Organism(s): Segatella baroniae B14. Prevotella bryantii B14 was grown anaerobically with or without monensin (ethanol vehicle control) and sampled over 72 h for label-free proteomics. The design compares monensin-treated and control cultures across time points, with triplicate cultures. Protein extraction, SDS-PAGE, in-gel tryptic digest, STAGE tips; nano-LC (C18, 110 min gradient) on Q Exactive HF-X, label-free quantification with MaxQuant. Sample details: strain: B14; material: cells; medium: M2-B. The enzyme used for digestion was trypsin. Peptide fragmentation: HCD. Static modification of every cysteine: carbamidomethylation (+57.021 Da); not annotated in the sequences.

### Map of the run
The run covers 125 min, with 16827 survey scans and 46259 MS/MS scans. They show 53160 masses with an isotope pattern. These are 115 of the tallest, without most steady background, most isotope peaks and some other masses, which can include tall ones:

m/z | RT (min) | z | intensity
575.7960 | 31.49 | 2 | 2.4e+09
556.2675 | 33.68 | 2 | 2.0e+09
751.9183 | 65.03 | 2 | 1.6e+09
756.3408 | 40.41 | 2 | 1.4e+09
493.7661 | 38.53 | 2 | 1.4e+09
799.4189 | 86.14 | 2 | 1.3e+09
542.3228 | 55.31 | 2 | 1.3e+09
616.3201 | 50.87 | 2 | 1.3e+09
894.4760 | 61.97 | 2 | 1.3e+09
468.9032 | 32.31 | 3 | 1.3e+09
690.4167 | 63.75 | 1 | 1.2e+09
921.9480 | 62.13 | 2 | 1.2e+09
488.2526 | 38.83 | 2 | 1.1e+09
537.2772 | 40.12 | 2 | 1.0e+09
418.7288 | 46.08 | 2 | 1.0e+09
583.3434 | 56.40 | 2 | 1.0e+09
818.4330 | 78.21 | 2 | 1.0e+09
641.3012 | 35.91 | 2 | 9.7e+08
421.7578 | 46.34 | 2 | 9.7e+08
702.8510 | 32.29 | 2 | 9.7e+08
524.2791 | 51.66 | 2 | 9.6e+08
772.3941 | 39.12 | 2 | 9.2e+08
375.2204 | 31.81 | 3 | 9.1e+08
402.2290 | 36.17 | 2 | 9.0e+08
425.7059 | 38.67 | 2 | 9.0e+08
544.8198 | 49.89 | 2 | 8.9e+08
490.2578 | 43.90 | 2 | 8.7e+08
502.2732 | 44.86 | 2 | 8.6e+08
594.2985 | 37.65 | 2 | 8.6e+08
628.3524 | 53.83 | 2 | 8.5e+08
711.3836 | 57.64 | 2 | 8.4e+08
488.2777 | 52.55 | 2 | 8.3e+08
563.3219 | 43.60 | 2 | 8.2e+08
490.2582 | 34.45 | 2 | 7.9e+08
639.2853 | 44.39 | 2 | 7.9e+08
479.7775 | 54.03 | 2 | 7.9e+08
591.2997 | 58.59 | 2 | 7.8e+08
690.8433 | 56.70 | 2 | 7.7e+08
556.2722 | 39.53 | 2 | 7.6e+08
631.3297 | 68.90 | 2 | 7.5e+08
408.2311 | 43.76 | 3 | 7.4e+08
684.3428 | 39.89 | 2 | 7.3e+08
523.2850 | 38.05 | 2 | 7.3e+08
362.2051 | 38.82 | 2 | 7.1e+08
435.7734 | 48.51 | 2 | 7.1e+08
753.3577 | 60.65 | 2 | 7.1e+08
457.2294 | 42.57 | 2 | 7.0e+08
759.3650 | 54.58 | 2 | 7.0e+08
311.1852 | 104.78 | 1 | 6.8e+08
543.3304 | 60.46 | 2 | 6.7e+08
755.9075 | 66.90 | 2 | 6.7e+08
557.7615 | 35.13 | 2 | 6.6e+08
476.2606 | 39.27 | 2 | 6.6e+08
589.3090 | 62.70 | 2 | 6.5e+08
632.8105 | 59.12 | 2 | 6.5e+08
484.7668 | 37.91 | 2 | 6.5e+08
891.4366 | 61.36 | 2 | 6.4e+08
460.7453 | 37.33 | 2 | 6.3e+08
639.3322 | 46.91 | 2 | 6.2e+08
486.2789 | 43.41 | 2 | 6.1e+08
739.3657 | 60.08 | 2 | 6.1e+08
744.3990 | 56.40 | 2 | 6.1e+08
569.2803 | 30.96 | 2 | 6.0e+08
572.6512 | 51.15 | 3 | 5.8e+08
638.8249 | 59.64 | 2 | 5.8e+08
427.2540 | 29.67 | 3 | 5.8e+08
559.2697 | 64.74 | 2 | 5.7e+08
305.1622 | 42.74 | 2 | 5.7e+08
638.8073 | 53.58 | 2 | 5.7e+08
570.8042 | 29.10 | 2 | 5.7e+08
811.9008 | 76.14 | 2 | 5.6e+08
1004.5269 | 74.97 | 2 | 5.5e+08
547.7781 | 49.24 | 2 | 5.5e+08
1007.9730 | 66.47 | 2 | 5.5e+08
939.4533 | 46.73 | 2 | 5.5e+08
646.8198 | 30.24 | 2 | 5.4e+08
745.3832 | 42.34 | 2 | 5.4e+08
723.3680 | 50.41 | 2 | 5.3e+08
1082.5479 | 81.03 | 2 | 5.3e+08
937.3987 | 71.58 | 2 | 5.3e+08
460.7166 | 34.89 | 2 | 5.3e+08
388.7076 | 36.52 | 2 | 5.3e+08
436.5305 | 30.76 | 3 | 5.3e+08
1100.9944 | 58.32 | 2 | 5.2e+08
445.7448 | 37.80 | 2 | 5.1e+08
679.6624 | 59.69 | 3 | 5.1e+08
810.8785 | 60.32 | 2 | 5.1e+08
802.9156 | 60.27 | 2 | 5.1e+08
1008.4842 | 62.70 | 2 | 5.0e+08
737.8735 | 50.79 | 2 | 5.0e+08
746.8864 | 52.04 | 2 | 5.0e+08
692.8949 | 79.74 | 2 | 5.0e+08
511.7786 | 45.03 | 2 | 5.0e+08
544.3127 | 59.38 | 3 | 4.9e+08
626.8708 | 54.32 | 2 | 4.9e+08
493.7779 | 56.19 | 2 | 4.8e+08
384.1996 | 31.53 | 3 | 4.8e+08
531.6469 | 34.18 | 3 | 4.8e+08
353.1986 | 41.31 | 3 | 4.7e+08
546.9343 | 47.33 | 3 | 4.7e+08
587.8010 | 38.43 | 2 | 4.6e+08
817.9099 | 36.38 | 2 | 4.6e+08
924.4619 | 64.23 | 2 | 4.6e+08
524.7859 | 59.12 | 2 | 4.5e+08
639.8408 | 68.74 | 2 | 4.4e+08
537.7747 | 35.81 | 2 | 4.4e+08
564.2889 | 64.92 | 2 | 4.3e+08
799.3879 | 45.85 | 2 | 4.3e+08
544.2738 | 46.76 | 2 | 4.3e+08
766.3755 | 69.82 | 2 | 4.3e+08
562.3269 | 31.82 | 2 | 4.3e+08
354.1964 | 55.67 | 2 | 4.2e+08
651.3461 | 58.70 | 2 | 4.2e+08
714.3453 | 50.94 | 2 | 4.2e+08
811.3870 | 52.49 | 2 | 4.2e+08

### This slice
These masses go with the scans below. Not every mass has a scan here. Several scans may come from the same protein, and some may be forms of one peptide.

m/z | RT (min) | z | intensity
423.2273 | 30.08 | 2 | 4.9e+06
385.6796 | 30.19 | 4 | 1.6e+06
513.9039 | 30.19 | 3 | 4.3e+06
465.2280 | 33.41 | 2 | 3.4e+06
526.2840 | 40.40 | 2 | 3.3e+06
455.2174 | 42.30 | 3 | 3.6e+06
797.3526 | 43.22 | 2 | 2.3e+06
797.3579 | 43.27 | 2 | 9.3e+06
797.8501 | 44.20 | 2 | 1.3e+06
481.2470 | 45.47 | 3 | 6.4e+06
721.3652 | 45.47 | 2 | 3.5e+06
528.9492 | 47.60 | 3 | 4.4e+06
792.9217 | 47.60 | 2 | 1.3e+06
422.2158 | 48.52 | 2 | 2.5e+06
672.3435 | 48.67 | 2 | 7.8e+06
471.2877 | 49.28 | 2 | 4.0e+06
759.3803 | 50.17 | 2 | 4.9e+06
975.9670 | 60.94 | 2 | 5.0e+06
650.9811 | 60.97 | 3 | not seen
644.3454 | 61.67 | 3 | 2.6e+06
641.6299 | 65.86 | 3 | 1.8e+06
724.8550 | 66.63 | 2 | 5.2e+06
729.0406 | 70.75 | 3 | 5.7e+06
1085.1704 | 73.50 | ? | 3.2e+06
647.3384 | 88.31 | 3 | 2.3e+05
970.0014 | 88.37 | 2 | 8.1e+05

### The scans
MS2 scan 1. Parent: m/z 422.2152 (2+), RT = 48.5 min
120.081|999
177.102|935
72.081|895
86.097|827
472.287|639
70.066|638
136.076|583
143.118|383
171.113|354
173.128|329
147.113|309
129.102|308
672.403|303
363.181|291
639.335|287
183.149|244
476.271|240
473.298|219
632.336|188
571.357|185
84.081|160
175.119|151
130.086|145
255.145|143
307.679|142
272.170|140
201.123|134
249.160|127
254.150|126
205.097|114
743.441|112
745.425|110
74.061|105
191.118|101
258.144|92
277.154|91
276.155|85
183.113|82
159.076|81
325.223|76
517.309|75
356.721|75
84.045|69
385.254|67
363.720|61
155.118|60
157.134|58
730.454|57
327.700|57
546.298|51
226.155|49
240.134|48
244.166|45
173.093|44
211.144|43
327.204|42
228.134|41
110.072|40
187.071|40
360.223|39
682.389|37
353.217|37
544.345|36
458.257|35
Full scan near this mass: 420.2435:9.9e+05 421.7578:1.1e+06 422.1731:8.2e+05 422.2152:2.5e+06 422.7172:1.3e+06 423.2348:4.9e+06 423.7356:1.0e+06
What each peak is: [(84.045, "imm. E-H2O"), (84.081, "imm. K-NH3"), (86.097, "imm. L/I"), (120.081, "imm. F"), (129.102, "y1-H2O"), (130.086, "y1-NH3"), (136.076, "imm. Y"), (147.113, "y1"), (177.102, "a2"), (205.097, "b2"), (258.144, "y2-H2O"), (276.155, "y2"), (458.257, "y4-H2O"), (476.271, "y4"), (639.335, "y5")]
Top hit: GFYLSEK
Confidence: high
From: TonB-dependent receptor domain protein (PBR_1380, D8DSX8, Segatella baroniae)
Likely co-fragmented peptide: VATVSLPR/2 at m/z 421.76, with b2 171.113, y1 175.119, y2 272.170, y3 385.254, y4 472.287, y5 571.357, y6 672.403, y7 743.441

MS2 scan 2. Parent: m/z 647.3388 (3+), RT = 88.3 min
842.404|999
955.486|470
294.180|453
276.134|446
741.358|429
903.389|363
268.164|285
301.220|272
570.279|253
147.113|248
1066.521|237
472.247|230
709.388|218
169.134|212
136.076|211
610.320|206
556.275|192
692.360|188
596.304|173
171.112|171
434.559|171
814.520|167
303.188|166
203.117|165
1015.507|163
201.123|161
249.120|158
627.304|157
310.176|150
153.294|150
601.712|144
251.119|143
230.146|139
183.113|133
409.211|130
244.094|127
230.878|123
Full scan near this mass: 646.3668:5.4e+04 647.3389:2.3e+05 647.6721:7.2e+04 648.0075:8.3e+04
What each peak is: [(147.113, "y1"), (171.112, "int(VA)"), (201.123, "a2"), (268.164, "int(PVA)"), (276.134, "int(FQ)"), (294.180, "y2"), (409.211, "y3"), (556.275, "y4"), (610.320, "b6"), (692.360, "b7-NH3"), (709.388, "b7"), (741.358, "y6"), (842.404, "y7"), (955.486, "y8"), (1066.521, "y9-NH3")]
Top hit: LDNPVAVFQLTNAFDFK at M+1
Confidence: high
From: TonB-dependent receptor domain protein (PBR_2767, D8DZ54, Segatella baroniae)

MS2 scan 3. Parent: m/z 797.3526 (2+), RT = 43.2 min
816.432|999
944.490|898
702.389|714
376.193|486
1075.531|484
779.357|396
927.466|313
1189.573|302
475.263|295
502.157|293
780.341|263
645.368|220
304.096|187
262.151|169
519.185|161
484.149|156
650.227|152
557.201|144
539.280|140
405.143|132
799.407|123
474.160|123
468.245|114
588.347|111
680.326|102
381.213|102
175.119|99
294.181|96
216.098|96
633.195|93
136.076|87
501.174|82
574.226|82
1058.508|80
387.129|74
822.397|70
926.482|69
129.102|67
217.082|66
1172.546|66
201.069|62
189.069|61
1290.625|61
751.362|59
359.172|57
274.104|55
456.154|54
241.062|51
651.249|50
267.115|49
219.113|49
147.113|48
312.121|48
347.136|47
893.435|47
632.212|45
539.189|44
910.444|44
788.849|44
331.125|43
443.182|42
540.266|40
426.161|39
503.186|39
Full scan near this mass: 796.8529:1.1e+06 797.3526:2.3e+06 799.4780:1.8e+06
What each peak is: [(175.119, "y1"), (189.069, "b2"), (216.098, "int(TN)"), (217.082, "int(DT)"), (262.151, "y2"), (274.104, "int(GDT)"), (304.096, "b3"), (331.125, "int(DTN)"), (347.136, "int(TNM)"), (376.193, "y3"), (387.129, "b4-H2O"), (405.143, "b4"), (475.263, "y4"), (501.174, "b5-H2O"), (502.157, "b5-NH3"), (519.185, "b5"), (588.347, "y5"), (632.212, "b6-H2O"), (633.195, "b6-NH3"), (645.368, "y6"), (650.227, "b6"), (702.389, "y7"), (788.849, "p-NH3 2+"), (799.407, "y8-NH3"), (816.432, "y8"), (926.482, "y9-H2O"), (927.466, "y9-NH3"), (944.490, "y9"), (1058.508, "y10-NH3"), (1075.531, "y10"), (1172.546, "y11-NH3"), (1189.573, "y11"), (1290.625, "y12")]
Top hit: MGDTNMQNGGLVNSR
Confidence: fairly high
From: TonB-dependent receptor domain protein (PBR_1380, D8DSX8, Segatella baroniae)

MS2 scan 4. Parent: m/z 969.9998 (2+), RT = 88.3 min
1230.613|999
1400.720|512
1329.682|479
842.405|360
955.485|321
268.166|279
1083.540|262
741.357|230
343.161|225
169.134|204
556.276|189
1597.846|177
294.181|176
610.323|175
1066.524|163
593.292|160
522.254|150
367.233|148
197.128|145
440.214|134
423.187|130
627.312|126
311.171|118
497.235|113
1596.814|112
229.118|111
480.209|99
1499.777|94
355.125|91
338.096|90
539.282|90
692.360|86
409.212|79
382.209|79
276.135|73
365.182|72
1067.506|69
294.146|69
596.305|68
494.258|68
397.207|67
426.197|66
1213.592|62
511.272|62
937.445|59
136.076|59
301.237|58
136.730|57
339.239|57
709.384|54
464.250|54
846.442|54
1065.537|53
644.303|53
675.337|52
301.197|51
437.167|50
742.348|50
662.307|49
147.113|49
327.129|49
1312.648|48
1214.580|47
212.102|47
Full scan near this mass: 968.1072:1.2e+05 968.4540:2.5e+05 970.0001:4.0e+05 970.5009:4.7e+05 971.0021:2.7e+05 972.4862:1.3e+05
What each peak is: [(147.113, "y1"), (169.134, "int(PV-CO)"), (197.128, "int(PV)"), (212.102, "int(NP)"), (229.118, "b2"), (268.166, "int(PVA)"), (276.135, "int(FQ)"), (294.181, "y2"), (311.171, "int(NPV)"), (327.129, "int(DNP)"), (343.161, "b3"), (367.233, "int(PVAV)"), (382.209, "int(NPVA)"), (409.212, "y3"), (423.187, "b4-NH3"), (426.197, "int(DNPV)"), (440.214, "b4"), (522.254, "b5-NH3"), (539.282, "b5"), (556.276, "y4"), (593.292, "b6-NH3"), (610.323, "b6"), (627.312, "y5"), (692.360, "b7-NH3"), (709.384, "b7"), (741.357, "y6"), (842.405, "y7"), (955.485, "y8"), (1065.537, "y9-H2O"), (1066.524, "y9-NH3"), (1083.540, "y9"), (1213.592, "y10-NH3"), (1230.613, "y10"), (1312.648, "y11-NH3"), (1329.682, "y11"), (1400.720, "y12"), (1499.777, "y13")]
Top hit: LDNPVAVFQLTNAFDFK
Confidence: high
From: TonB-dependent receptor domain protein (PBR_2767, D8DZ54, Segatella baroniae)

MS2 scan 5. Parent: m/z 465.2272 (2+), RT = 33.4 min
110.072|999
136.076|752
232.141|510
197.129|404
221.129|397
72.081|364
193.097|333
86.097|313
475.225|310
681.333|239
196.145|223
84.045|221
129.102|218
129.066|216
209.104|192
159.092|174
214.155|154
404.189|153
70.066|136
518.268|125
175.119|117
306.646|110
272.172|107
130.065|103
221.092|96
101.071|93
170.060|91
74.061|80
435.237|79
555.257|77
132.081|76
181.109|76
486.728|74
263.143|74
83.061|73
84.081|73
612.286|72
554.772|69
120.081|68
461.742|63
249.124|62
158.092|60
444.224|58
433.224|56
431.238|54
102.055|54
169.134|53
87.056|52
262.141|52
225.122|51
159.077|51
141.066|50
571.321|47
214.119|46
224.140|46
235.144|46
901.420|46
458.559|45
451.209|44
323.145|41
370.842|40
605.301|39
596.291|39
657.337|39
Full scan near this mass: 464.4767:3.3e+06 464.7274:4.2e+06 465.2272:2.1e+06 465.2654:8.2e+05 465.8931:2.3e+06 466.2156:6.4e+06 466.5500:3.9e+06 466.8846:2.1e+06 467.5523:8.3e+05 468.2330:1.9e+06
What each peak is: [(74.061, "a1"), (84.045, "imm. Q-NH3"), (101.071, "imm. Q"), (120.081, "imm. F"), (136.076, "imm. Y"), (158.092, "y1-NH3"), (175.119, "y1"), (221.129, "a2"), (249.124, "b2"), (431.238, "y4"), (518.268, "y5"), (681.333, "y6")]
Top hit: TFYSGAQR
Confidence: medium
From: TonB-dependent receptor domain protein (PBR_2767, D8DZ54, Segatella baroniae), if the peptide is right
Likely co-fragmented peptide: QIGYVNAHATSTHAGDGR/4 at m/z 464.48, with y2 232.141, y4 404.189, y5 475.225, y6 612.286, y9 901.420

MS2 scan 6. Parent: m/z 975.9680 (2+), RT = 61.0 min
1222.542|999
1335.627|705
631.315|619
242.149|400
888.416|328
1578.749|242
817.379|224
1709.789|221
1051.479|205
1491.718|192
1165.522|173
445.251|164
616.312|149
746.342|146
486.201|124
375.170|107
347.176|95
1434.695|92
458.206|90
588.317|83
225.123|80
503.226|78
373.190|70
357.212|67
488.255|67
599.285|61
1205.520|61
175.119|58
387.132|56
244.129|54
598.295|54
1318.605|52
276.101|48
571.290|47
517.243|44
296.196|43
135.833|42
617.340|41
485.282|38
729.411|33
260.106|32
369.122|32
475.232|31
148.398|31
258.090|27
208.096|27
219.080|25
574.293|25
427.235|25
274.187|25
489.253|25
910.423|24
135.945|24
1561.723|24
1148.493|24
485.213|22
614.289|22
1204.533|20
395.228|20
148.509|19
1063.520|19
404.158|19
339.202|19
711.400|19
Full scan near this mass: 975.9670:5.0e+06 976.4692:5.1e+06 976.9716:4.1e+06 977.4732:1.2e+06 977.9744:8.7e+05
What each peak is: [(175.119, "y1"), (219.080, "int(MS)"), (225.123, "b2-NH3"), (242.149, "b2"), (244.129, "int(SGV)"), (258.090, "int(MSG-H2O)"), (260.106, "int(QM)"), (274.187, "y2"), (276.101, "int(MSG)"), (357.212, "int(SGVI)"), (373.190, "b3"), (375.170, "int(MSGV)"), (404.158, "int(QMSG)"), (445.251, "y4"), (517.243, "b5"), (574.293, "y5"), (588.317, "a6"), (598.295, "b6-H2O"), (599.285, "b6-NH3"), (614.289, "y6-NH3"), (616.312, "b6"), (631.315, "y6"), (746.342, "y7"), (817.379, "y8"), (888.416, "y9"), (910.423, "y18-H2O 2+"), (1051.479, "y10"), (1063.520, "b10"), (1148.493, "y11-NH3"), (1165.522, "y11"), (1204.533, "y12-H2O"), (1205.520, "y12-NH3"), (1222.542, "y12"), (1318.605, "y13-NH3"), (1335.627, "y13"), (1434.695, "y14"), (1491.718, "y15"), (1561.723, "y16-NH3"), (1578.749, "y16"), (1709.789, "y17")]
Top hit: IQMSGVIGNYAADGEGNVR
Confidence: high
From: TonB-dependent receptor domain protein (PBR_1380, D8DSX8, Segatella baroniae)

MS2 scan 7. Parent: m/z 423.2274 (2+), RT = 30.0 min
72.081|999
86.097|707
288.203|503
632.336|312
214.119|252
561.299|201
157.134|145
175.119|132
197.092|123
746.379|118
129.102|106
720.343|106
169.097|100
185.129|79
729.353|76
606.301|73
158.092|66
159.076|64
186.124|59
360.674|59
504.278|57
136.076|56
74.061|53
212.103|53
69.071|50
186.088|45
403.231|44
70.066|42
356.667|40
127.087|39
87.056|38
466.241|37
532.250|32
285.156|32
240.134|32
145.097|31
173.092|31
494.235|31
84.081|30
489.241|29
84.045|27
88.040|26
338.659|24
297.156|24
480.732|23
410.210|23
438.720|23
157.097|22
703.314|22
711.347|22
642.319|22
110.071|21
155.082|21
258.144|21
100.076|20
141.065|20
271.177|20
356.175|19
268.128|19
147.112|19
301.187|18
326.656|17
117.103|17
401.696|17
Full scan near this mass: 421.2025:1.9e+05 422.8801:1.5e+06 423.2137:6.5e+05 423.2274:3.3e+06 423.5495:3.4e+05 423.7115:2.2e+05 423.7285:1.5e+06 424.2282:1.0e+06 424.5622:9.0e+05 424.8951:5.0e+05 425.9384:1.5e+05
What each peak is: [(72.081, "imm. V"), (74.061, "imm. T"), (86.097, "imm. L/I"), (87.056, "imm. N"), (88.040, "imm. D"), (141.065, "int(GT-H2O)"), (158.092, "y1-NH3"), (159.076, "int(GT)"), (175.119, "y1"), (186.088, "int(NA)"), (186.124, "a2"), (197.092, "b2-NH3"), (214.119, "b2"), (268.128, "b3-NH3"), (271.177, "y2-NH3"), (285.156, "b3"), (288.203, "y2"), (403.231, "y3"), (504.278, "y4"), (561.299, "y5"), (632.336, "y6"), (729.353, "y7-NH3"), (746.379, "y7")]
Top hit: VNAGTDLR
Confidence: high
From: TonB-dependent receptor domain protein (PBR_1380, D8DSX8, Segatella baroniae)

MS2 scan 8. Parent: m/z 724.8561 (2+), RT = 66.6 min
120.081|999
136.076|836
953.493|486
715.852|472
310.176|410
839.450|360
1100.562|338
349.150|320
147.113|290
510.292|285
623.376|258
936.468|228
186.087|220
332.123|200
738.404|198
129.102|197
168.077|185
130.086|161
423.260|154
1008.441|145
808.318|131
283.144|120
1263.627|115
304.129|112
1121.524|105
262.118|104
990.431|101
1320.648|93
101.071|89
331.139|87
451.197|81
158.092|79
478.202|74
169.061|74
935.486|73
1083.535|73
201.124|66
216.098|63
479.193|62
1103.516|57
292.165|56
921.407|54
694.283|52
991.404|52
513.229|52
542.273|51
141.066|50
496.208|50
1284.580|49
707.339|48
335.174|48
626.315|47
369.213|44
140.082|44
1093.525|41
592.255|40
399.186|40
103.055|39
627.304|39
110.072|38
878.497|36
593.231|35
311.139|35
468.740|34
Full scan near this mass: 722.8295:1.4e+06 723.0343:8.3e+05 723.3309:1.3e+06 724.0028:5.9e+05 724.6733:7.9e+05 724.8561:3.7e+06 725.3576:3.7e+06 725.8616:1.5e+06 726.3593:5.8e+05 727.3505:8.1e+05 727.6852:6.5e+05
What each peak is: [(101.071, "a1"), (120.081, "imm. F"), (129.102, "y1-H2O"), (130.086, "y1-NH3"), (136.076, "imm. Y"), (147.113, "y1"), (158.092, "a2"), (168.077, "b2-H2O"), (169.061, "b2-NH3"), (186.087, "b2"), (201.124, "int(LS)"), (216.098, "int(NT)"), (262.118, "int(FN)"), (283.144, "int(YF-CO)"), (292.165, "y2-H2O"), (310.176, "y2"), (311.139, "int(YF)"), (331.139, "b3-H2O"), (332.123, "b3-NH3"), (349.150, "b3"), (423.260, "y3"), (468.740, "y8-NH3 2+"), (479.193, "b4-NH3"), (510.292, "y4"), (542.273, "y9-NH3 2+"), (592.255, "b5-H2O"), (593.231, "b5-NH3"), (623.376, "y5"), (694.283, "b6-NH3"), (715.852, "p-H2O 2+"), (738.404, "y6"), (839.450, "y7"), (921.407, "b8-H2O"), (935.486, "y8-H2O"), (936.468, "y8-NH3"), (953.493, "y8"), (1008.441, "b9-H2O"), (1083.535, "y9-NH3"), (1100.562, "y9"), (1121.524, "b10-H2O"), (1263.627, "y10"), (1284.580, "b11-H2O"), (1320.648, "y11")]
Top hit: QGYFNTDLSLYK
Confidence: high
From: TonB-dependent receptor domain protein (PBR_2767, D8DZ54, Segatella baroniae)

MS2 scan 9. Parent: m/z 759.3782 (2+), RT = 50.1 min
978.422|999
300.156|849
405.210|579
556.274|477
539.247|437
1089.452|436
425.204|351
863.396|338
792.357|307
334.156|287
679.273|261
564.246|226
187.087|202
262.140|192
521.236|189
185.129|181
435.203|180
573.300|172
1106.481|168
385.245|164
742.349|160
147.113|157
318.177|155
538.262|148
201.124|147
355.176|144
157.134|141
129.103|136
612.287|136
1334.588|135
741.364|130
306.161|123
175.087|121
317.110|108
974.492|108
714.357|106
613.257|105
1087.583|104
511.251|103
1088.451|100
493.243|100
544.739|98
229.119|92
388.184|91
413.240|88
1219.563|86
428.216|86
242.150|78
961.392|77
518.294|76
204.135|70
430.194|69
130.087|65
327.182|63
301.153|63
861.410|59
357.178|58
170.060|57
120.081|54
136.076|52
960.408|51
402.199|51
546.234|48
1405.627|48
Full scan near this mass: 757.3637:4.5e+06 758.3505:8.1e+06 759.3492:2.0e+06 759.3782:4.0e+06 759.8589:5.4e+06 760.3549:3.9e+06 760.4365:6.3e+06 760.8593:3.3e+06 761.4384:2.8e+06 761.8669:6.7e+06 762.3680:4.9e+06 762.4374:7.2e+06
What each peak is: none made
Top hit: unassigned

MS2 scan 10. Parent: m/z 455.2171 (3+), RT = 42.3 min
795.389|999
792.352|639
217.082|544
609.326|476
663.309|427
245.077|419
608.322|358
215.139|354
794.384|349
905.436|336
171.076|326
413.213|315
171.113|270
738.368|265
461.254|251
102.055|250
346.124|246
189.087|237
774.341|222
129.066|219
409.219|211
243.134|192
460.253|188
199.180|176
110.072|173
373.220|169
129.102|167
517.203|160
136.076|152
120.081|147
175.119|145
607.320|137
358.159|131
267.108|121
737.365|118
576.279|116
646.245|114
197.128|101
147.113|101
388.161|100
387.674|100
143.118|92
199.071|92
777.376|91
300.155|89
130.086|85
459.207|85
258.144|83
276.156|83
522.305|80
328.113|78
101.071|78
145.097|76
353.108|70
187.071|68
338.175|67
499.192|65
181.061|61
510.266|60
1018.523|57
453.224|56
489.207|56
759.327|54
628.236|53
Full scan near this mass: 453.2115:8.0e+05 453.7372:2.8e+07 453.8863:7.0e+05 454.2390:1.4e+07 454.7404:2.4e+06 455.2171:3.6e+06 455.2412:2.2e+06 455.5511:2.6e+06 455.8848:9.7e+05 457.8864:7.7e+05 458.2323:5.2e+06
What each peak is: [(102.055, "imm. E"), (110.072, "imm. H"), (129.102, "y1-H2O"), (130.086, "y1-NH3"), (136.076, "imm. Y"), (147.113, "y1"), (189.087, "a2"), (199.071, "b2-H2O"), (217.082, "b2"), (258.144, "y2-H2O"), (276.156, "y2"), (328.113, "b3-H2O"), (346.124, "b3"), (358.159, "int(DEL)"), (387.674, "y6-H2O 2+"), (388.161, "int(SYH)"), (413.213, "y3"), (453.224, "y7 2+"), (459.207, "b4"), (517.203, "int(ESYH)"), (576.279, "y4"), (663.309, "y5"), (774.341, "y6-H2O"), (792.352, "y6"), (905.436, "y7"), (1018.523, "y8")]
Top hit: TDELIESYHEK
Confidence: high
From: TonB-dependent receptor domain protein (PBR_1380, D8DSX8, Segatella baroniae)
Likely co-fragmented peptide: LGEFSPTR/2 at m/z 453.74, with b2 171.113, y1 175.119, b3 300.155, y3 373.220, y4 460.253, y5 607.320

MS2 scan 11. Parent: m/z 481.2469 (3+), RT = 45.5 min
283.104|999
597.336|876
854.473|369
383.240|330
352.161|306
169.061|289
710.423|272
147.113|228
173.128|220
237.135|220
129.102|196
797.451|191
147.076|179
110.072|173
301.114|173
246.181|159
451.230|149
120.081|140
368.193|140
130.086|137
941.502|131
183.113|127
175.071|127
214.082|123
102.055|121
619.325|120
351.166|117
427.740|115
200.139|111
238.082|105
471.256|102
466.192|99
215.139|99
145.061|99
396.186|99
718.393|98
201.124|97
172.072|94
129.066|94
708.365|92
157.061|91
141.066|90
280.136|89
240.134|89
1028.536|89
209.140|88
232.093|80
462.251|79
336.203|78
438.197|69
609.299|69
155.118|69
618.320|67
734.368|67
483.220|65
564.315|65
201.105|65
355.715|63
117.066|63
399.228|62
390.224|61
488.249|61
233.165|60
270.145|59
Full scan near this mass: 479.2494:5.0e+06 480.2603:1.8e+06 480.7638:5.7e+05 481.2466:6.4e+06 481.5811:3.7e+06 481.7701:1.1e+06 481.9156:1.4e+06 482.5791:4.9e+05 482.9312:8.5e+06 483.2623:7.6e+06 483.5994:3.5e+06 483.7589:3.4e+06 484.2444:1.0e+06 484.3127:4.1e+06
What each peak is: [(102.055, "a1"), (110.072, "imm. H"), (117.066, "int(SG-CO)"), (129.102, "y1-H2O"), (130.086, "y1-NH3"), (145.061, "int(SG)"), (147.076, "int(SS-CO)"), (147.113, "y1"), (157.061, "int(SS-H2O)"), (169.061, "b2-H2O"), (172.072, "int(GN)"), (173.128, "int(LS-CO)"), (175.071, "int(SS)"), (183.113, "int(LS-H2O)"), (201.124, "int(LS)"), (209.140, "int(VH-CO)"), (214.082, "int(SSG-H2O)"), (232.093, "int(SSG)"), (237.135, "int(VH)"), (246.181, "y2"), (283.104, "b3-H2O"), (301.114, "b3"), (336.203, "int(VHV)"), (352.161, "int(DVH)"), (355.715, "y6 2+"), (383.240, "y3"), (390.224, "y7-H2O 2+"), (396.186, "b4-H2O"), (399.228, "y7 2+"), (427.740, "y8 2+"), (451.230, "int(DVHV)"), (462.251, "y9-H2O 2+"), (471.256, "y9 2+"), (483.220, "b5-H2O"), (597.336, "y5"), (619.325, "y12-H2O 2+"), (710.423, "y6"), (797.451, "y7"), (854.473, "y8"), (941.502, "y9"), (1028.536, "y10")]
Top hit: EGNLSSGSIDVHVK
Confidence: high
From: TonB-dependent receptor domain protein (PBR_1380, D8DSX8, Segatella baroniae)

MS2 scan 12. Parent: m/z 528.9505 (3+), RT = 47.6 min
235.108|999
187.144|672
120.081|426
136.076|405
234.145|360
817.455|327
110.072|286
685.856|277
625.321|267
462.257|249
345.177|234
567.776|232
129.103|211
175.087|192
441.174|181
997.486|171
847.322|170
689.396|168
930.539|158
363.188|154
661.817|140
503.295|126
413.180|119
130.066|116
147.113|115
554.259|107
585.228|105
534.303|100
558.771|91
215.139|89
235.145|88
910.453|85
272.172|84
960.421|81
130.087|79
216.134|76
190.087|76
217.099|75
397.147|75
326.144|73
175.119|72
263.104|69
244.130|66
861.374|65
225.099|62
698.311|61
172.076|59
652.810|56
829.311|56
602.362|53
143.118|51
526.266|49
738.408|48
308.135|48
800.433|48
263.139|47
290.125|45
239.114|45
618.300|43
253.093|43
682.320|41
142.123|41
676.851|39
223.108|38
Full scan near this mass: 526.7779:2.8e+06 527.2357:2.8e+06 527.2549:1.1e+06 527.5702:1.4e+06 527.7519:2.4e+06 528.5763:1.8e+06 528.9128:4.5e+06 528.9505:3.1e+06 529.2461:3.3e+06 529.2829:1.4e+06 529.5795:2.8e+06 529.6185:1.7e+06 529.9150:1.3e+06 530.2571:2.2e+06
What each peak is: [(110.072, "imm. H"), (175.119, "y1"), (187.144, "a2"), (215.139, "b2"), (441.174, "int(STDH)"), (503.295, "y4"), (534.303, "y9 2+"), (602.362, "y5"), (676.851, "y12-H2O 2+"), (685.856, "y12 2+"), (689.396, "y6"), (800.433, "y7-NH3"), (817.455, "y7"), (930.539, "y8")]
Top hit: TLSTDHIQSVTINR
Confidence: high
From: TonB-dependent receptor domain protein (PBR_1380, D8DSX8, Segatella baroniae)
Likely co-fragmented peptide: DFSTHSGDIYVESK/3 at m/z 528.91, with y1 147.113, y2 234.145, b2 263.104, y3 363.188, y4 462.257, y5 625.321, y6 738.408, b8 847.322, y8 910.453, y9 997.486

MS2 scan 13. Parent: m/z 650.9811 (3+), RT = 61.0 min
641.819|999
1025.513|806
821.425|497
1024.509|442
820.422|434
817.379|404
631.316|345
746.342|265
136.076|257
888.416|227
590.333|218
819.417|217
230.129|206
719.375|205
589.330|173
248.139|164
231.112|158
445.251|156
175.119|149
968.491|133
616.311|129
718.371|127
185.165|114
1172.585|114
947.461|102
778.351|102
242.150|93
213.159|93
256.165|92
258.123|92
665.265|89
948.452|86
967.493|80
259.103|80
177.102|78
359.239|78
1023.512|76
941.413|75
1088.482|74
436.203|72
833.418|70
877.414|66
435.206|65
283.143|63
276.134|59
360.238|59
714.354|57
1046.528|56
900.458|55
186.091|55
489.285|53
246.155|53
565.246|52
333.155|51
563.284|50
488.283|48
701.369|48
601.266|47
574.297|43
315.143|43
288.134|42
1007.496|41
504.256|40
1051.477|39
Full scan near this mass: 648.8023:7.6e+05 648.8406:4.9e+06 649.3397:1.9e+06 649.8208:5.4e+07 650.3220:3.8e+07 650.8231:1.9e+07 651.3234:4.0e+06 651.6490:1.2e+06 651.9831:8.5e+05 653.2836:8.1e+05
Same neutral mass as scan 6, in a different charge state and at about the same time. The peaks in common include that scan's y1, y4, y5, y6, y7, y8, y9 and y10.
What each peak is: [(136.076, "imm. Y"), (175.119, "y1"), (242.150, "b2"), (436.203, "y9-NH3 2+"), (445.251, "y4"), (574.297, "y5"), (616.311, "b6"), (631.316, "y6"), (746.342, "y7"), (817.379, "y8"), (888.416, "y9"), (900.458, "b9"), (1051.477, "y10")]
Top hit: IQMSGVIGNYAADGEGNVR
Confidence: high
From: TonB-dependent receptor domain protein (PBR_1380, D8DSX8, Segatella baroniae)
Likely co-fragmented peptide: QFGFTETELAR/2 at m/z 649.82, with y2 246.155, b2 276.134, b3 333.155, y3 359.239, y4 488.283, y5 589.330, y6 718.371, y7 819.417, y9 1023.512

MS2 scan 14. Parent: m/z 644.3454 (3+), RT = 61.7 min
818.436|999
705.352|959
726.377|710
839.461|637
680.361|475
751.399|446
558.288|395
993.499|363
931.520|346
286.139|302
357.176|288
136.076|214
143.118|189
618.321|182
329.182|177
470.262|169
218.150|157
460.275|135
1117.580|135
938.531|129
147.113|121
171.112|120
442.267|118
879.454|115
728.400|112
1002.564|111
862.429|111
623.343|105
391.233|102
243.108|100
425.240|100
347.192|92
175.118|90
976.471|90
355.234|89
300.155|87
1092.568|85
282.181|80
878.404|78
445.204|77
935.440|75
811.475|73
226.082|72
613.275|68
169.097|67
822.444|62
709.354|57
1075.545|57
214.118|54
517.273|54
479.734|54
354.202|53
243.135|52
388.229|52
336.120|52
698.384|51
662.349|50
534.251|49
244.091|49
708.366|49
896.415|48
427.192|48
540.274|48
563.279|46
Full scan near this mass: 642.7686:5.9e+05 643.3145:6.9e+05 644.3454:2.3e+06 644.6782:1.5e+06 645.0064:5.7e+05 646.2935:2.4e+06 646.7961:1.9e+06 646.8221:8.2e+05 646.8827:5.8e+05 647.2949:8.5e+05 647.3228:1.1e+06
What each peak is: [(136.076, "imm. Y"), (147.113, "y1"), (169.097, "int(PA)"), (214.118, "int(VN)"), (218.150, "y2"), (243.108, "int(NQ)"), (243.135, "int(LE)"), (282.181, "int(IPA)"), (329.182, "y3-H2O"), (347.192, "y3"), (427.192, "b4-H2O"), (442.267, "y4-H2O"), (445.204, "b4"), (460.275, "y4"), (540.274, "b5-H2O"), (558.288, "b5"), (623.343, "y5"), (662.349, "y6-H2O"), (680.361, "y6"), (698.384, "a7"), (708.366, "b7-H2O"), (709.354, "b7-NH3"), (726.377, "b7"), (751.399, "y7"), (839.461, "b8"), (862.429, "y8-NH3"), (879.454, "y8"), (938.531, "b9"), (976.471, "y9-NH3"), (993.499, "y9"), (1075.545, "y10-NH3"), (1092.568, "y10")]
Top hit: KNSDIPALVNQAGYLEAK
Confidence: high
From: TonB-dependent receptor domain protein (PBR_1380, D8DSX8, Segatella baroniae)

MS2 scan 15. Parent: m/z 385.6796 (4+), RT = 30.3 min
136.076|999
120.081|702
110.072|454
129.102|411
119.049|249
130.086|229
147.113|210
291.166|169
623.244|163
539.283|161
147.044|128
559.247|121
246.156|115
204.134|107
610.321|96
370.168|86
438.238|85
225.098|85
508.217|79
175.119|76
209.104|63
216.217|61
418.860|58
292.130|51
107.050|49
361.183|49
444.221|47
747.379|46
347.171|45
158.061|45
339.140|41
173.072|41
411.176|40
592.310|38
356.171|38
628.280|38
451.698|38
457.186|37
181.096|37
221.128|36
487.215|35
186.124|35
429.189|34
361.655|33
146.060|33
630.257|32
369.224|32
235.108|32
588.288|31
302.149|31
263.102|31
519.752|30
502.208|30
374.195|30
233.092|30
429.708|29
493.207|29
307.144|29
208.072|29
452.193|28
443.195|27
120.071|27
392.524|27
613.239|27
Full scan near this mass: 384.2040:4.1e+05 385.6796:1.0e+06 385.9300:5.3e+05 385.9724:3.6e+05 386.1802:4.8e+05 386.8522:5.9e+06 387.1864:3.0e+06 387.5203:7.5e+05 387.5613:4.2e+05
What each peak is: [(110.072, "imm. H"), (120.081, "imm. F"), (129.102, "y1-H2O"), (130.086, "y1-NH3"), (136.076, "imm. Y"), (147.113, "y1"), (186.124, "y2-H2O"), (204.134, "y2"), (209.104, "int(HA)"), (225.098, "int(SH)"), (235.108, "int(FS)"), (291.166, "y3"), (292.130, "int(YQ)"), (339.140, "int(NSH)"), (374.195, "y7 2+"), (392.524, "y10 3+"), (429.189, "int(HYQ)"), (429.708, "y8-NH3 2+"), (438.238, "y4"), (457.186, "b7-NH3 2+"), (502.208, "b4"), (519.752, "y9 2+"), (539.283, "y5"), (588.288, "y10 2+"), (592.310, "y6-H2O"), (610.321, "y6"), (747.379, "y7")]
Top hit: YNSHYQHATFSGK
Confidence: high
From: TonB-dependent receptor domain protein (PBR_1380, D8DSX8, Segatella baroniae)

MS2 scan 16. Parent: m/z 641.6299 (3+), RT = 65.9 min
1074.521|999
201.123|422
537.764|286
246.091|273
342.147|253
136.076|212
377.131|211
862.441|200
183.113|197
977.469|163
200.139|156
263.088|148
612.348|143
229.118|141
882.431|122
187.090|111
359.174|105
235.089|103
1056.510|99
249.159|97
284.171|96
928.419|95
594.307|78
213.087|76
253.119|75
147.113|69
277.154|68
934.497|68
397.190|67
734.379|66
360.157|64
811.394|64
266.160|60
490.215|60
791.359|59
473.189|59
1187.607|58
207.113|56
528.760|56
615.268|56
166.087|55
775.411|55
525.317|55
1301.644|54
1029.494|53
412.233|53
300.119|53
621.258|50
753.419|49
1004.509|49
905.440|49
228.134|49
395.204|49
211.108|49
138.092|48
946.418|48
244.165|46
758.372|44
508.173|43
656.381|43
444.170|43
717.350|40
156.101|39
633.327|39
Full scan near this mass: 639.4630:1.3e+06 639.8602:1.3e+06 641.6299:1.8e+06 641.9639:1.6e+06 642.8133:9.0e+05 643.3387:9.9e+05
What each peak is: [(136.076, "imm. Y"), (147.113, "y1"), (200.139, "int(NL-CO)"), (201.123, "a2"), (211.108, "b2-H2O"), (213.087, "int(PD)"), (228.134, "int(NL)"), (229.118, "b2"), (246.091, "int(MN)"), (263.088, "int(MM)"), (266.160, "y2-H2O"), (284.171, "y2"), (300.119, "int(PDS)"), (342.147, "b3-H2O"), (359.174, "int(MNL)"), (360.157, "b3"), (377.131, "int(MMN)"), (395.204, "y3-NH3"), (412.233, "y3"), (473.189, "b4-H2O"), (490.215, "int(MMNL)"), (508.173, "int(MMMN)"), (525.317, "y4"), (528.760, "y9-H2O 2+"), (537.764, "y9 2+"), (594.307, "y10 2+"), (612.348, "y5"), (775.411, "y6"), (862.441, "y7"), (946.418, "b8"), (977.469, "y8"), (1056.510, "y9-H2O"), (1074.521, "y9"), (1187.607, "y10"), (1301.644, "y11")]
Top hit: EVMMMNLPDSYSLQHK
Confidence: high
From: TonB-dependent receptor domain protein (PBR_1380, D8DSX8, Segatella baroniae)

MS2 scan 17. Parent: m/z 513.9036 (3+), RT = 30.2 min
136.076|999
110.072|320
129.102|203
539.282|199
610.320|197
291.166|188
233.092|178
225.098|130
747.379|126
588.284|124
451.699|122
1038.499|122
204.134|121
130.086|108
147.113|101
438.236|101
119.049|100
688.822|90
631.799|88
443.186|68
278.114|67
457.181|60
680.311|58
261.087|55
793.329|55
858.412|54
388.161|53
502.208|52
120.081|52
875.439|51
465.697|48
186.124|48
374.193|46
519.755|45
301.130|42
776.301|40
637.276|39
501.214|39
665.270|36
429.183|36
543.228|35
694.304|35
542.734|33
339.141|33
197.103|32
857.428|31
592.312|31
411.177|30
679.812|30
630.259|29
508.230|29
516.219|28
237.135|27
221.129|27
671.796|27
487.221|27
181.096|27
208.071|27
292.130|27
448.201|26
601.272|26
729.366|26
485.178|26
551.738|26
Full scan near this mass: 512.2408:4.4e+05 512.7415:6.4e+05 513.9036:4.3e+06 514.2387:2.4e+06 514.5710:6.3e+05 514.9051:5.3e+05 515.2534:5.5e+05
The same neutral mass as scan 15, at another charge and at about the same time. Recurring here: that scan's y3, y4, y5, y6, y7, y7 2+, y9 2+ and y10 2+.
What each peak is: [(110.072, "imm. H"), (120.081, "imm. F"), (129.102, "y1-H2O"), (130.086, "y1-NH3"), (136.076, "imm. Y"), (147.113, "y1"), (186.124, "y2-H2O"), (197.103, "int(SH-CO)"), (204.134, "y2"), (225.098, "int(SH)"), (261.087, "b2-NH3"), (278.114, "b2"), (291.166, "y3"), (292.130, "int(YQ)"), (301.130, "int(HY)"), (339.141, "int(NSH)"), (374.193, "y7 2+"), (388.161, "b6-H2O 2+"), (438.236, "y4"), (457.181, "b7-NH3 2+"), (465.697, "b7 2+"), (485.178, "b4-NH3"), (501.214, "b8 2+"), (502.208, "b4"), (508.230, "p-NH3 3+"), (516.219, "int(SHYQ)"), (519.755, "y9 2+"), (539.282, "y5"), (542.734, "b9-H2O 2+"), (543.228, "b9-NH3 2+"), (551.738, "b9 2+"), (588.284, "y10 2+"), (592.312, "y6-H2O"), (610.320, "y6"), (631.799, "y11 2+"), (637.276, "a5"), (665.270, "b5"), (679.812, "y12-H2O 2+"), (680.311, "y12-NH3 2+"), (688.822, "y12 2+"), (729.366, "y7-H2O"), (747.379, "y7"), (776.301, "b6-NH3"), (793.329, "b6"), (857.428, "y8-H2O"), (858.412, "y8-NH3"), (875.439, "y8"), (1038.499, "y9")]
Top hit: YNSHYQHATFSGK
Confidence: high
From: TonB-dependent receptor domain protein (PBR_1380, D8DSX8, Segatella baroniae)

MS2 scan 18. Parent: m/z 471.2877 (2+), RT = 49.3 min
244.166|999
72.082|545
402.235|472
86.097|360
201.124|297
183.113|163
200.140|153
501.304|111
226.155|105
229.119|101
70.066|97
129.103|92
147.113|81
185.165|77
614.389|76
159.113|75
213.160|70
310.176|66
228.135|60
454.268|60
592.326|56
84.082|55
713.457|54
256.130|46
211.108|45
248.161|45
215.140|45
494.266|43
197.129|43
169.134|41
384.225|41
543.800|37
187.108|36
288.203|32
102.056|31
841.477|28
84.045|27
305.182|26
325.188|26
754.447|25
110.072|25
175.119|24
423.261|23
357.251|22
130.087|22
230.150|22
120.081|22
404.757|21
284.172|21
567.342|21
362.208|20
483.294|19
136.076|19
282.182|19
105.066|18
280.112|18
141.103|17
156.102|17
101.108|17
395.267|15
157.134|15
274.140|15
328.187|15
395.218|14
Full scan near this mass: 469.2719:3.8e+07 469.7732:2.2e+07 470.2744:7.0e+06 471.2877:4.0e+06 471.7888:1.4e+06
What each peak is: [(70.066, "imm. P"), (72.082, "imm. V"), (84.045, "imm. E-H2O"), (84.082, "imm. K-NH3"), (86.097, "imm. L/I"), (101.108, "imm. K"), (102.056, "a1"), (129.103, "y1-H2O"), (130.087, "y1-NH3"), (147.113, "y1"), (169.134, "int(VP-CO)"), (185.165, "int(VL-CO)"), (197.129, "int(VP)"), (201.124, "a2"), (211.108, "b2-H2O"), (213.160, "int(VL)"), (229.119, "b2"), (230.150, "y2-H2O"), (248.161, "y2"), (256.130, "int(PGT)"), (305.182, "y3"), (310.176, "b3-H2O"), (328.187, "b3"), (384.225, "y4-H2O"), (402.235, "y4"), (423.261, "b4-H2O"), (483.294, "y5-H2O"), (501.304, "y5"), (614.389, "y6"), (713.457, "y7")]
Top hit: EVVLVPGTK
Confidence: high
From: TonB-dependent receptor domain protein (PBR_1380, D8DSX8, Segatella baroniae)

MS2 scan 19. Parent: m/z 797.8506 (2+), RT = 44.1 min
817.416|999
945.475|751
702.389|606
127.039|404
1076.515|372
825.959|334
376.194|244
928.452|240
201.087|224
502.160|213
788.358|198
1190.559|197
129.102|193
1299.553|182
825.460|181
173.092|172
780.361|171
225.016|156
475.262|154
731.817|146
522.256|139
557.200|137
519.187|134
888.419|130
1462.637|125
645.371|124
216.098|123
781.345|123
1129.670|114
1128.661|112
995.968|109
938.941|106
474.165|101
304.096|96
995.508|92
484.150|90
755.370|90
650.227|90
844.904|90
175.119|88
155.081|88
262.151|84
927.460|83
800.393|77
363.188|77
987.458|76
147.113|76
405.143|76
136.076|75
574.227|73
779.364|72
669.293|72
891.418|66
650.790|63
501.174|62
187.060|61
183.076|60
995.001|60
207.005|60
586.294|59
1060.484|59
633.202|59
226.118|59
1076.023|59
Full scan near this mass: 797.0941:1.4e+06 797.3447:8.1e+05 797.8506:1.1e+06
Compared with scan 3, this peptide measures about 1.00 Da heavier. Recurring here: that scan's b5, b6, y1, y2, y3, y4, y6 and y7. Shifted by that mass: that scan's y8 to 817.416, y9 to 945.475, y10 to 1076.515, y11 to 1190.559.
What each peak is: [(175.119, "y1"), (216.098, "int(TN)"), (262.151, "y2"), (304.096, "b3"), (376.194, "y3"), (405.143, "b4"), (475.262, "y4"), (501.174, "b5-H2O"), (502.160, "b5-NH3"), (519.187, "b5"), (633.202, "b6-NH3"), (645.371, "y6"), (650.227, "b6"), (702.389, "y7"), (800.393, "y8-NH3"), (817.416, "y8"), (927.460, "y9-H2O"), (928.452, "y9-NH3"), (945.475, "y9"), (1076.515, "y10"), (1190.559, "y11")]
Top hit: MGDTNMQN[+0.9840]GGLVNSR
Confidence: high
From: TonB-dependent receptor domain protein (PBR_1380, D8DSX8, Segatella baroniae)

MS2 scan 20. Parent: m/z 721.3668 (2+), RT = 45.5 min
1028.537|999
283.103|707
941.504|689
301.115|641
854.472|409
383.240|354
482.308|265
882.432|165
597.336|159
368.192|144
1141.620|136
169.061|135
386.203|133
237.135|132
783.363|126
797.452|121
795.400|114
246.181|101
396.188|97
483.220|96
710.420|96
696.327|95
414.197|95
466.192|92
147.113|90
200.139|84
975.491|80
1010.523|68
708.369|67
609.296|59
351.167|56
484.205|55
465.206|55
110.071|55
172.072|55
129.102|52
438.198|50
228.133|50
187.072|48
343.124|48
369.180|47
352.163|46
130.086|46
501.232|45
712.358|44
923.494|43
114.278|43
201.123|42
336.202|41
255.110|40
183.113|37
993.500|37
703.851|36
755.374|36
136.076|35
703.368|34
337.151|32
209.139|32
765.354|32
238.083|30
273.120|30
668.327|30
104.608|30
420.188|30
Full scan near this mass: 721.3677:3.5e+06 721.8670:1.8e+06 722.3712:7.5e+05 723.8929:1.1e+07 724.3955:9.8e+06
The same neutral mass as scan 11, in a different charge state and at about the same time. Recurring here: that scan's y2, y3, y5, y6, y7, y8, y9 and y10.
What each peak is: [(110.071, "imm. H"), (129.102, "y1-H2O"), (130.086, "y1-NH3"), (147.113, "y1"), (169.061, "b2-H2O"), (172.072, "int(GN)"), (183.113, "int(LS-H2O)"), (187.072, "b2"), (200.139, "int(NL-CO)"), (201.123, "int(LS)"), (209.139, "int(VH-CO)"), (228.133, "int(NL)"), (237.135, "int(VH)"), (246.181, "y2"), (273.120, "a3"), (283.103, "b3-H2O"), (301.115, "b3"), (336.202, "int(VHV)"), (352.163, "int(DVH)"), (383.240, "y3"), (386.203, "a4"), (396.188, "b4-H2O"), (414.197, "b4"), (482.308, "y4"), (483.220, "b5-H2O"), (484.205, "b5-NH3"), (501.232, "b5"), (597.336, "y5"), (710.420, "y6"), (712.358, "p-H2O 2+"), (797.452, "y7"), (854.472, "y8"), (923.494, "y9-H2O"), (941.504, "y9"), (1010.523, "y10-H2O"), (1028.537, "y10"), (1141.620, "y11")]
Top hit: EGNLSSGSIDVHVK
Confidence: high
From: TonB-dependent receptor domain protein (PBR_1380, D8DSX8, Segatella baroniae)

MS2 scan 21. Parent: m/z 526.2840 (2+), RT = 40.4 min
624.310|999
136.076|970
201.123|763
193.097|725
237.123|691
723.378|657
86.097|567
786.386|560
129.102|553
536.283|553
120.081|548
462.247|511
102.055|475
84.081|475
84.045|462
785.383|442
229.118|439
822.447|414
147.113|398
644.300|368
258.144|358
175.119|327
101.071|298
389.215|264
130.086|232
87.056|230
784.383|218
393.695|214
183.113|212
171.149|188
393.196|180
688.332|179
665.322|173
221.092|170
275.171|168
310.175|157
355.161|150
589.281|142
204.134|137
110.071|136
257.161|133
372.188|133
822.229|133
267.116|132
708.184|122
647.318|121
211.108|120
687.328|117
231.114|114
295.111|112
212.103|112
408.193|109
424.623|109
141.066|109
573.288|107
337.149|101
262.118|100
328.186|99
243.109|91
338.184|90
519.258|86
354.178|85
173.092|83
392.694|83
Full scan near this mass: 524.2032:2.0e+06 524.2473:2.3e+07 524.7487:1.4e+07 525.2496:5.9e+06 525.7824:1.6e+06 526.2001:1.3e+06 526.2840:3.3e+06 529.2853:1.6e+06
What each peak is: [(84.045, "imm. E-H2O"), (101.071, "imm. Q"), (102.055, "a1"), (136.076, "imm. Y"), (175.119, "y1"), (201.123, "a2"), (211.108, "b2-H2O"), (229.118, "b2"), (258.144, "int(VSA)"), (310.175, "b3-H2O"), (328.186, "b3"), (338.184, "y2"), (624.310, "y5"), (723.378, "y6"), (822.447, "y7")]
Top hit: EVVVSAQYR at M+1
Confidence: high
From: TonB-dependent receptor domain protein (PBR_1380, D8DSX8, Segatella baroniae)

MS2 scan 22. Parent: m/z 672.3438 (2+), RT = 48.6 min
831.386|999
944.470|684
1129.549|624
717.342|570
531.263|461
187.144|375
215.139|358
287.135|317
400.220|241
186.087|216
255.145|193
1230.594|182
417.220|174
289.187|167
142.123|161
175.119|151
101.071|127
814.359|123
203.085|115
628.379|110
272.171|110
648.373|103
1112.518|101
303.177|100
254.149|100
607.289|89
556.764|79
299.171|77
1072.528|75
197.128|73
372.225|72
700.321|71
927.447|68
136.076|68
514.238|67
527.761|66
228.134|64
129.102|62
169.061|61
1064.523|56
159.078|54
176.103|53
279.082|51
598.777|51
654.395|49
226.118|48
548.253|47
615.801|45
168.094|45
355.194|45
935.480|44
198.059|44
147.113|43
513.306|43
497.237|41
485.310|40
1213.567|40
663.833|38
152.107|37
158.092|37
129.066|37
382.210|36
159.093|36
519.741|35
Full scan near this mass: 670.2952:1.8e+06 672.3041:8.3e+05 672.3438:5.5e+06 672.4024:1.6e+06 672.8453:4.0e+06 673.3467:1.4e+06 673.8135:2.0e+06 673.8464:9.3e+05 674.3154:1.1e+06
What each peak is: [(101.071, "imm. Q"), (158.092, "y1-NH3"), (159.078, "int(TG)"), (159.093, "imm. W"), (175.119, "y1"), (186.087, "int(GQ)"), (187.144, "a2"), (197.128, "b2-H2O"), (215.139, "b2"), (228.134, "int(LN)"), (254.149, "b3-H2O"), (287.135, "int(TGQ)"), (299.171, "int(GQL)"), (303.177, "y2"), (372.225, "a4"), (382.210, "b4-H2O"), (400.220, "b4"), (417.220, "y3"), (485.310, "a5"), (513.306, "b5"), (514.238, "y4-NH3"), (531.263, "y4"), (556.764, "y9-NH3 2+"), (607.289, "y10-NH3 2+"), (615.801, "y10 2+"), (663.833, "p-NH3 2+"), (700.321, "y5-NH3"), (717.342, "y5"), (814.359, "y6-NH3"), (831.386, "y6"), (927.447, "y7-NH3"), (944.470, "y7"), (1072.528, "y8"), (1112.518, "y9-NH3"), (1129.549, "y9"), (1213.567, "y10-NH3"), (1230.594, "y10")]
Top hit: ITGQLNWNNQR
Confidence: high
From: TonB-dependent receptor domain protein (PBR_1380, D8DSX8, Segatella baroniae)

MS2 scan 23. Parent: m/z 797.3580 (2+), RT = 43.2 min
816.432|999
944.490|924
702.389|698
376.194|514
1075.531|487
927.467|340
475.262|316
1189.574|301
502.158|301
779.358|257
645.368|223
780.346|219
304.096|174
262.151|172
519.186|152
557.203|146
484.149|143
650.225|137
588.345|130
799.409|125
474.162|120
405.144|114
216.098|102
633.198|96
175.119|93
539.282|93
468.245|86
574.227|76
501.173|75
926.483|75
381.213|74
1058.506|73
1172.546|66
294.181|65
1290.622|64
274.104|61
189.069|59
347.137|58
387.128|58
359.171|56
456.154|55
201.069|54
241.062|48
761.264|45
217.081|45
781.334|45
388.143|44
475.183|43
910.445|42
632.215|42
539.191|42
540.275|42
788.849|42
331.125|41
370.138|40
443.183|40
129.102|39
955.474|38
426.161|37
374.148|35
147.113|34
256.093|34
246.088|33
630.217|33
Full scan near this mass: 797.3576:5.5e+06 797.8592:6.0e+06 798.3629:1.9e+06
Same precursor as scan 3 and at about the same time. Shared peaks include scan 3's y5, y6, y7, y8, y9, y10, y11 and y12.
What each peak is: [(175.119, "y1"), (189.069, "b2"), (216.098, "int(TN)"), (217.081, "int(DT)"), (256.093, "int(GDT-H2O)"), (262.151, "y2"), (274.104, "int(GDT)"), (304.096, "b3"), (331.125, "int(DTN)"), (347.137, "int(TNM)"), (359.171, "y3-NH3"), (374.148, "int(NMQ)"), (376.194, "y3"), (388.143, "int(GDTN)"), (405.144, "b4"), (475.262, "y4"), (501.173, "b5-H2O"), (502.158, "b5-NH3"), (519.186, "b5"), (588.345, "y5"), (632.215, "b6-H2O"), (633.198, "b6-NH3"), (645.368, "y6"), (650.225, "b6"), (702.389, "y7"), (761.264, "b7-NH3"), (788.849, "p-NH3 2+"), (799.409, "y8-NH3"), (816.432, "y8"), (926.483, "y9-H2O"), (927.467, "y9-NH3"), (944.490, "y9"), (1058.506, "y10-NH3"), (1075.531, "y10"), (1172.546, "y11-NH3"), (1189.574, "y11"), (1290.622, "y12")]
Top hit: MGDTNMQNGGLVNSR
Confidence: high
From: TonB-dependent receptor domain protein (PBR_1380, D8DSX8, Segatella baroniae)

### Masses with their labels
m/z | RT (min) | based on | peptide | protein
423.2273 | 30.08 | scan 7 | VNAGTDLR | TonB-dependent receptor domain protein (D8DSX8)
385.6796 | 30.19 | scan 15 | YNSHYQHATFSGK | TonB-dependent receptor domain protein (D8DSX8)
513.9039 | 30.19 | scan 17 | YNSHYQHATFSGK | TonB-dependent receptor domain protein (D8DSX8)
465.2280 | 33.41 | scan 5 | TFYSGAQR (uncertain) | TonB-dependent receptor domain protein (D8DZ54), if the peptide is right
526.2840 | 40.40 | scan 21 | EVVVSAQYR at M+1 | TonB-dependent receptor domain protein (D8DSX8)
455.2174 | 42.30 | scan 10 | TDELIESYHEK | TonB-dependent receptor domain protein (D8DSX8)
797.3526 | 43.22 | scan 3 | MGDTNMQNGGLVNSR | TonB-dependent receptor domain protein (D8DSX8)
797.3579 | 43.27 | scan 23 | MGDTNMQNGGLVNSR | TonB-dependent receptor domain protein (D8DSX8)
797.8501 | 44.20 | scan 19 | MGDTNMQN[+0.9840]GGLVNSR | TonB-dependent receptor domain protein (D8DSX8)
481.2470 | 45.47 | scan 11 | EGNLSSGSIDVHVK | TonB-dependent receptor domain protein (D8DSX8)
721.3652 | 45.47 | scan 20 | EGNLSSGSIDVHVK | TonB-dependent receptor domain protein (D8DSX8)
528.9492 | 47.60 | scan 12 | TLSTDHIQSVTINR | TonB-dependent receptor domain protein (D8DSX8)
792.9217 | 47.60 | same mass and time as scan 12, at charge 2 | TLSTDHIQSVTINR | TonB-dependent receptor domain protein (D8DSX8)
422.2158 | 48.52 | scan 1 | GFYLSEK | TonB-dependent receptor domain protein (D8DSX8)
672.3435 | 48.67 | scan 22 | ITGQLNWNNQR | TonB-dependent receptor domain protein (D8DSX8)
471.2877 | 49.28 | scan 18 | EVVLVPGTK | TonB-dependent receptor domain protein (D8DSX8)
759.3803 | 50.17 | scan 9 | unassigned | -
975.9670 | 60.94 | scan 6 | IQMSGVIGNYAADGEGNVR | TonB-dependent receptor domain protein (D8DSX8)
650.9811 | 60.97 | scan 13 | IQMSGVIGNYAADGEGNVR | TonB-dependent receptor domain protein (D8DSX8)
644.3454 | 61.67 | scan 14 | KNSDIPALVNQAGYLEAK | TonB-dependent receptor domain protein (D8DSX8)
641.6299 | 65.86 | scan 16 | EVMMMNLPDSYSLQHK | TonB-dependent receptor domain protein (D8DSX8)
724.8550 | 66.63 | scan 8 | QGYFNTDLSLYK | TonB-dependent receptor domain protein (D8DZ54)
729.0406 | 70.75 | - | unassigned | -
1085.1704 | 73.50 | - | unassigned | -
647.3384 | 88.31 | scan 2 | LDNPVAVFQLTNAFDFK at M+1 | TonB-dependent receptor domain protein (D8DZ54)
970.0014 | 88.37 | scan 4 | LDNPVAVFQLTNAFDFK | TonB-dependent receptor domain protein (D8DZ54)

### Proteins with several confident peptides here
- Scans 1, 3, 6, 7, 10, 11, 12, 13, 14, 15, 16, 17, 18, 19, 20, 21, 22 and 23: 13 peptides of TonB-dependent receptor domain protein (PBR_1380, D8DSX8, Segatella baroniae). These scans cover residues 86-94, 109-117, 151-165, 193-233, 240-253, 277-283, 310-320, 344-367, 493-510 and 528-543 of its 910 residues.
- Scans 2, 4 and 8: 2 peptides of TonB-dependent receptor domain protein (PBR_2767, D8DZ54, Segatella baroniae). These scans cover residues 635-651 and 674-685 of its 757 residues. Scan 5 may belong here too.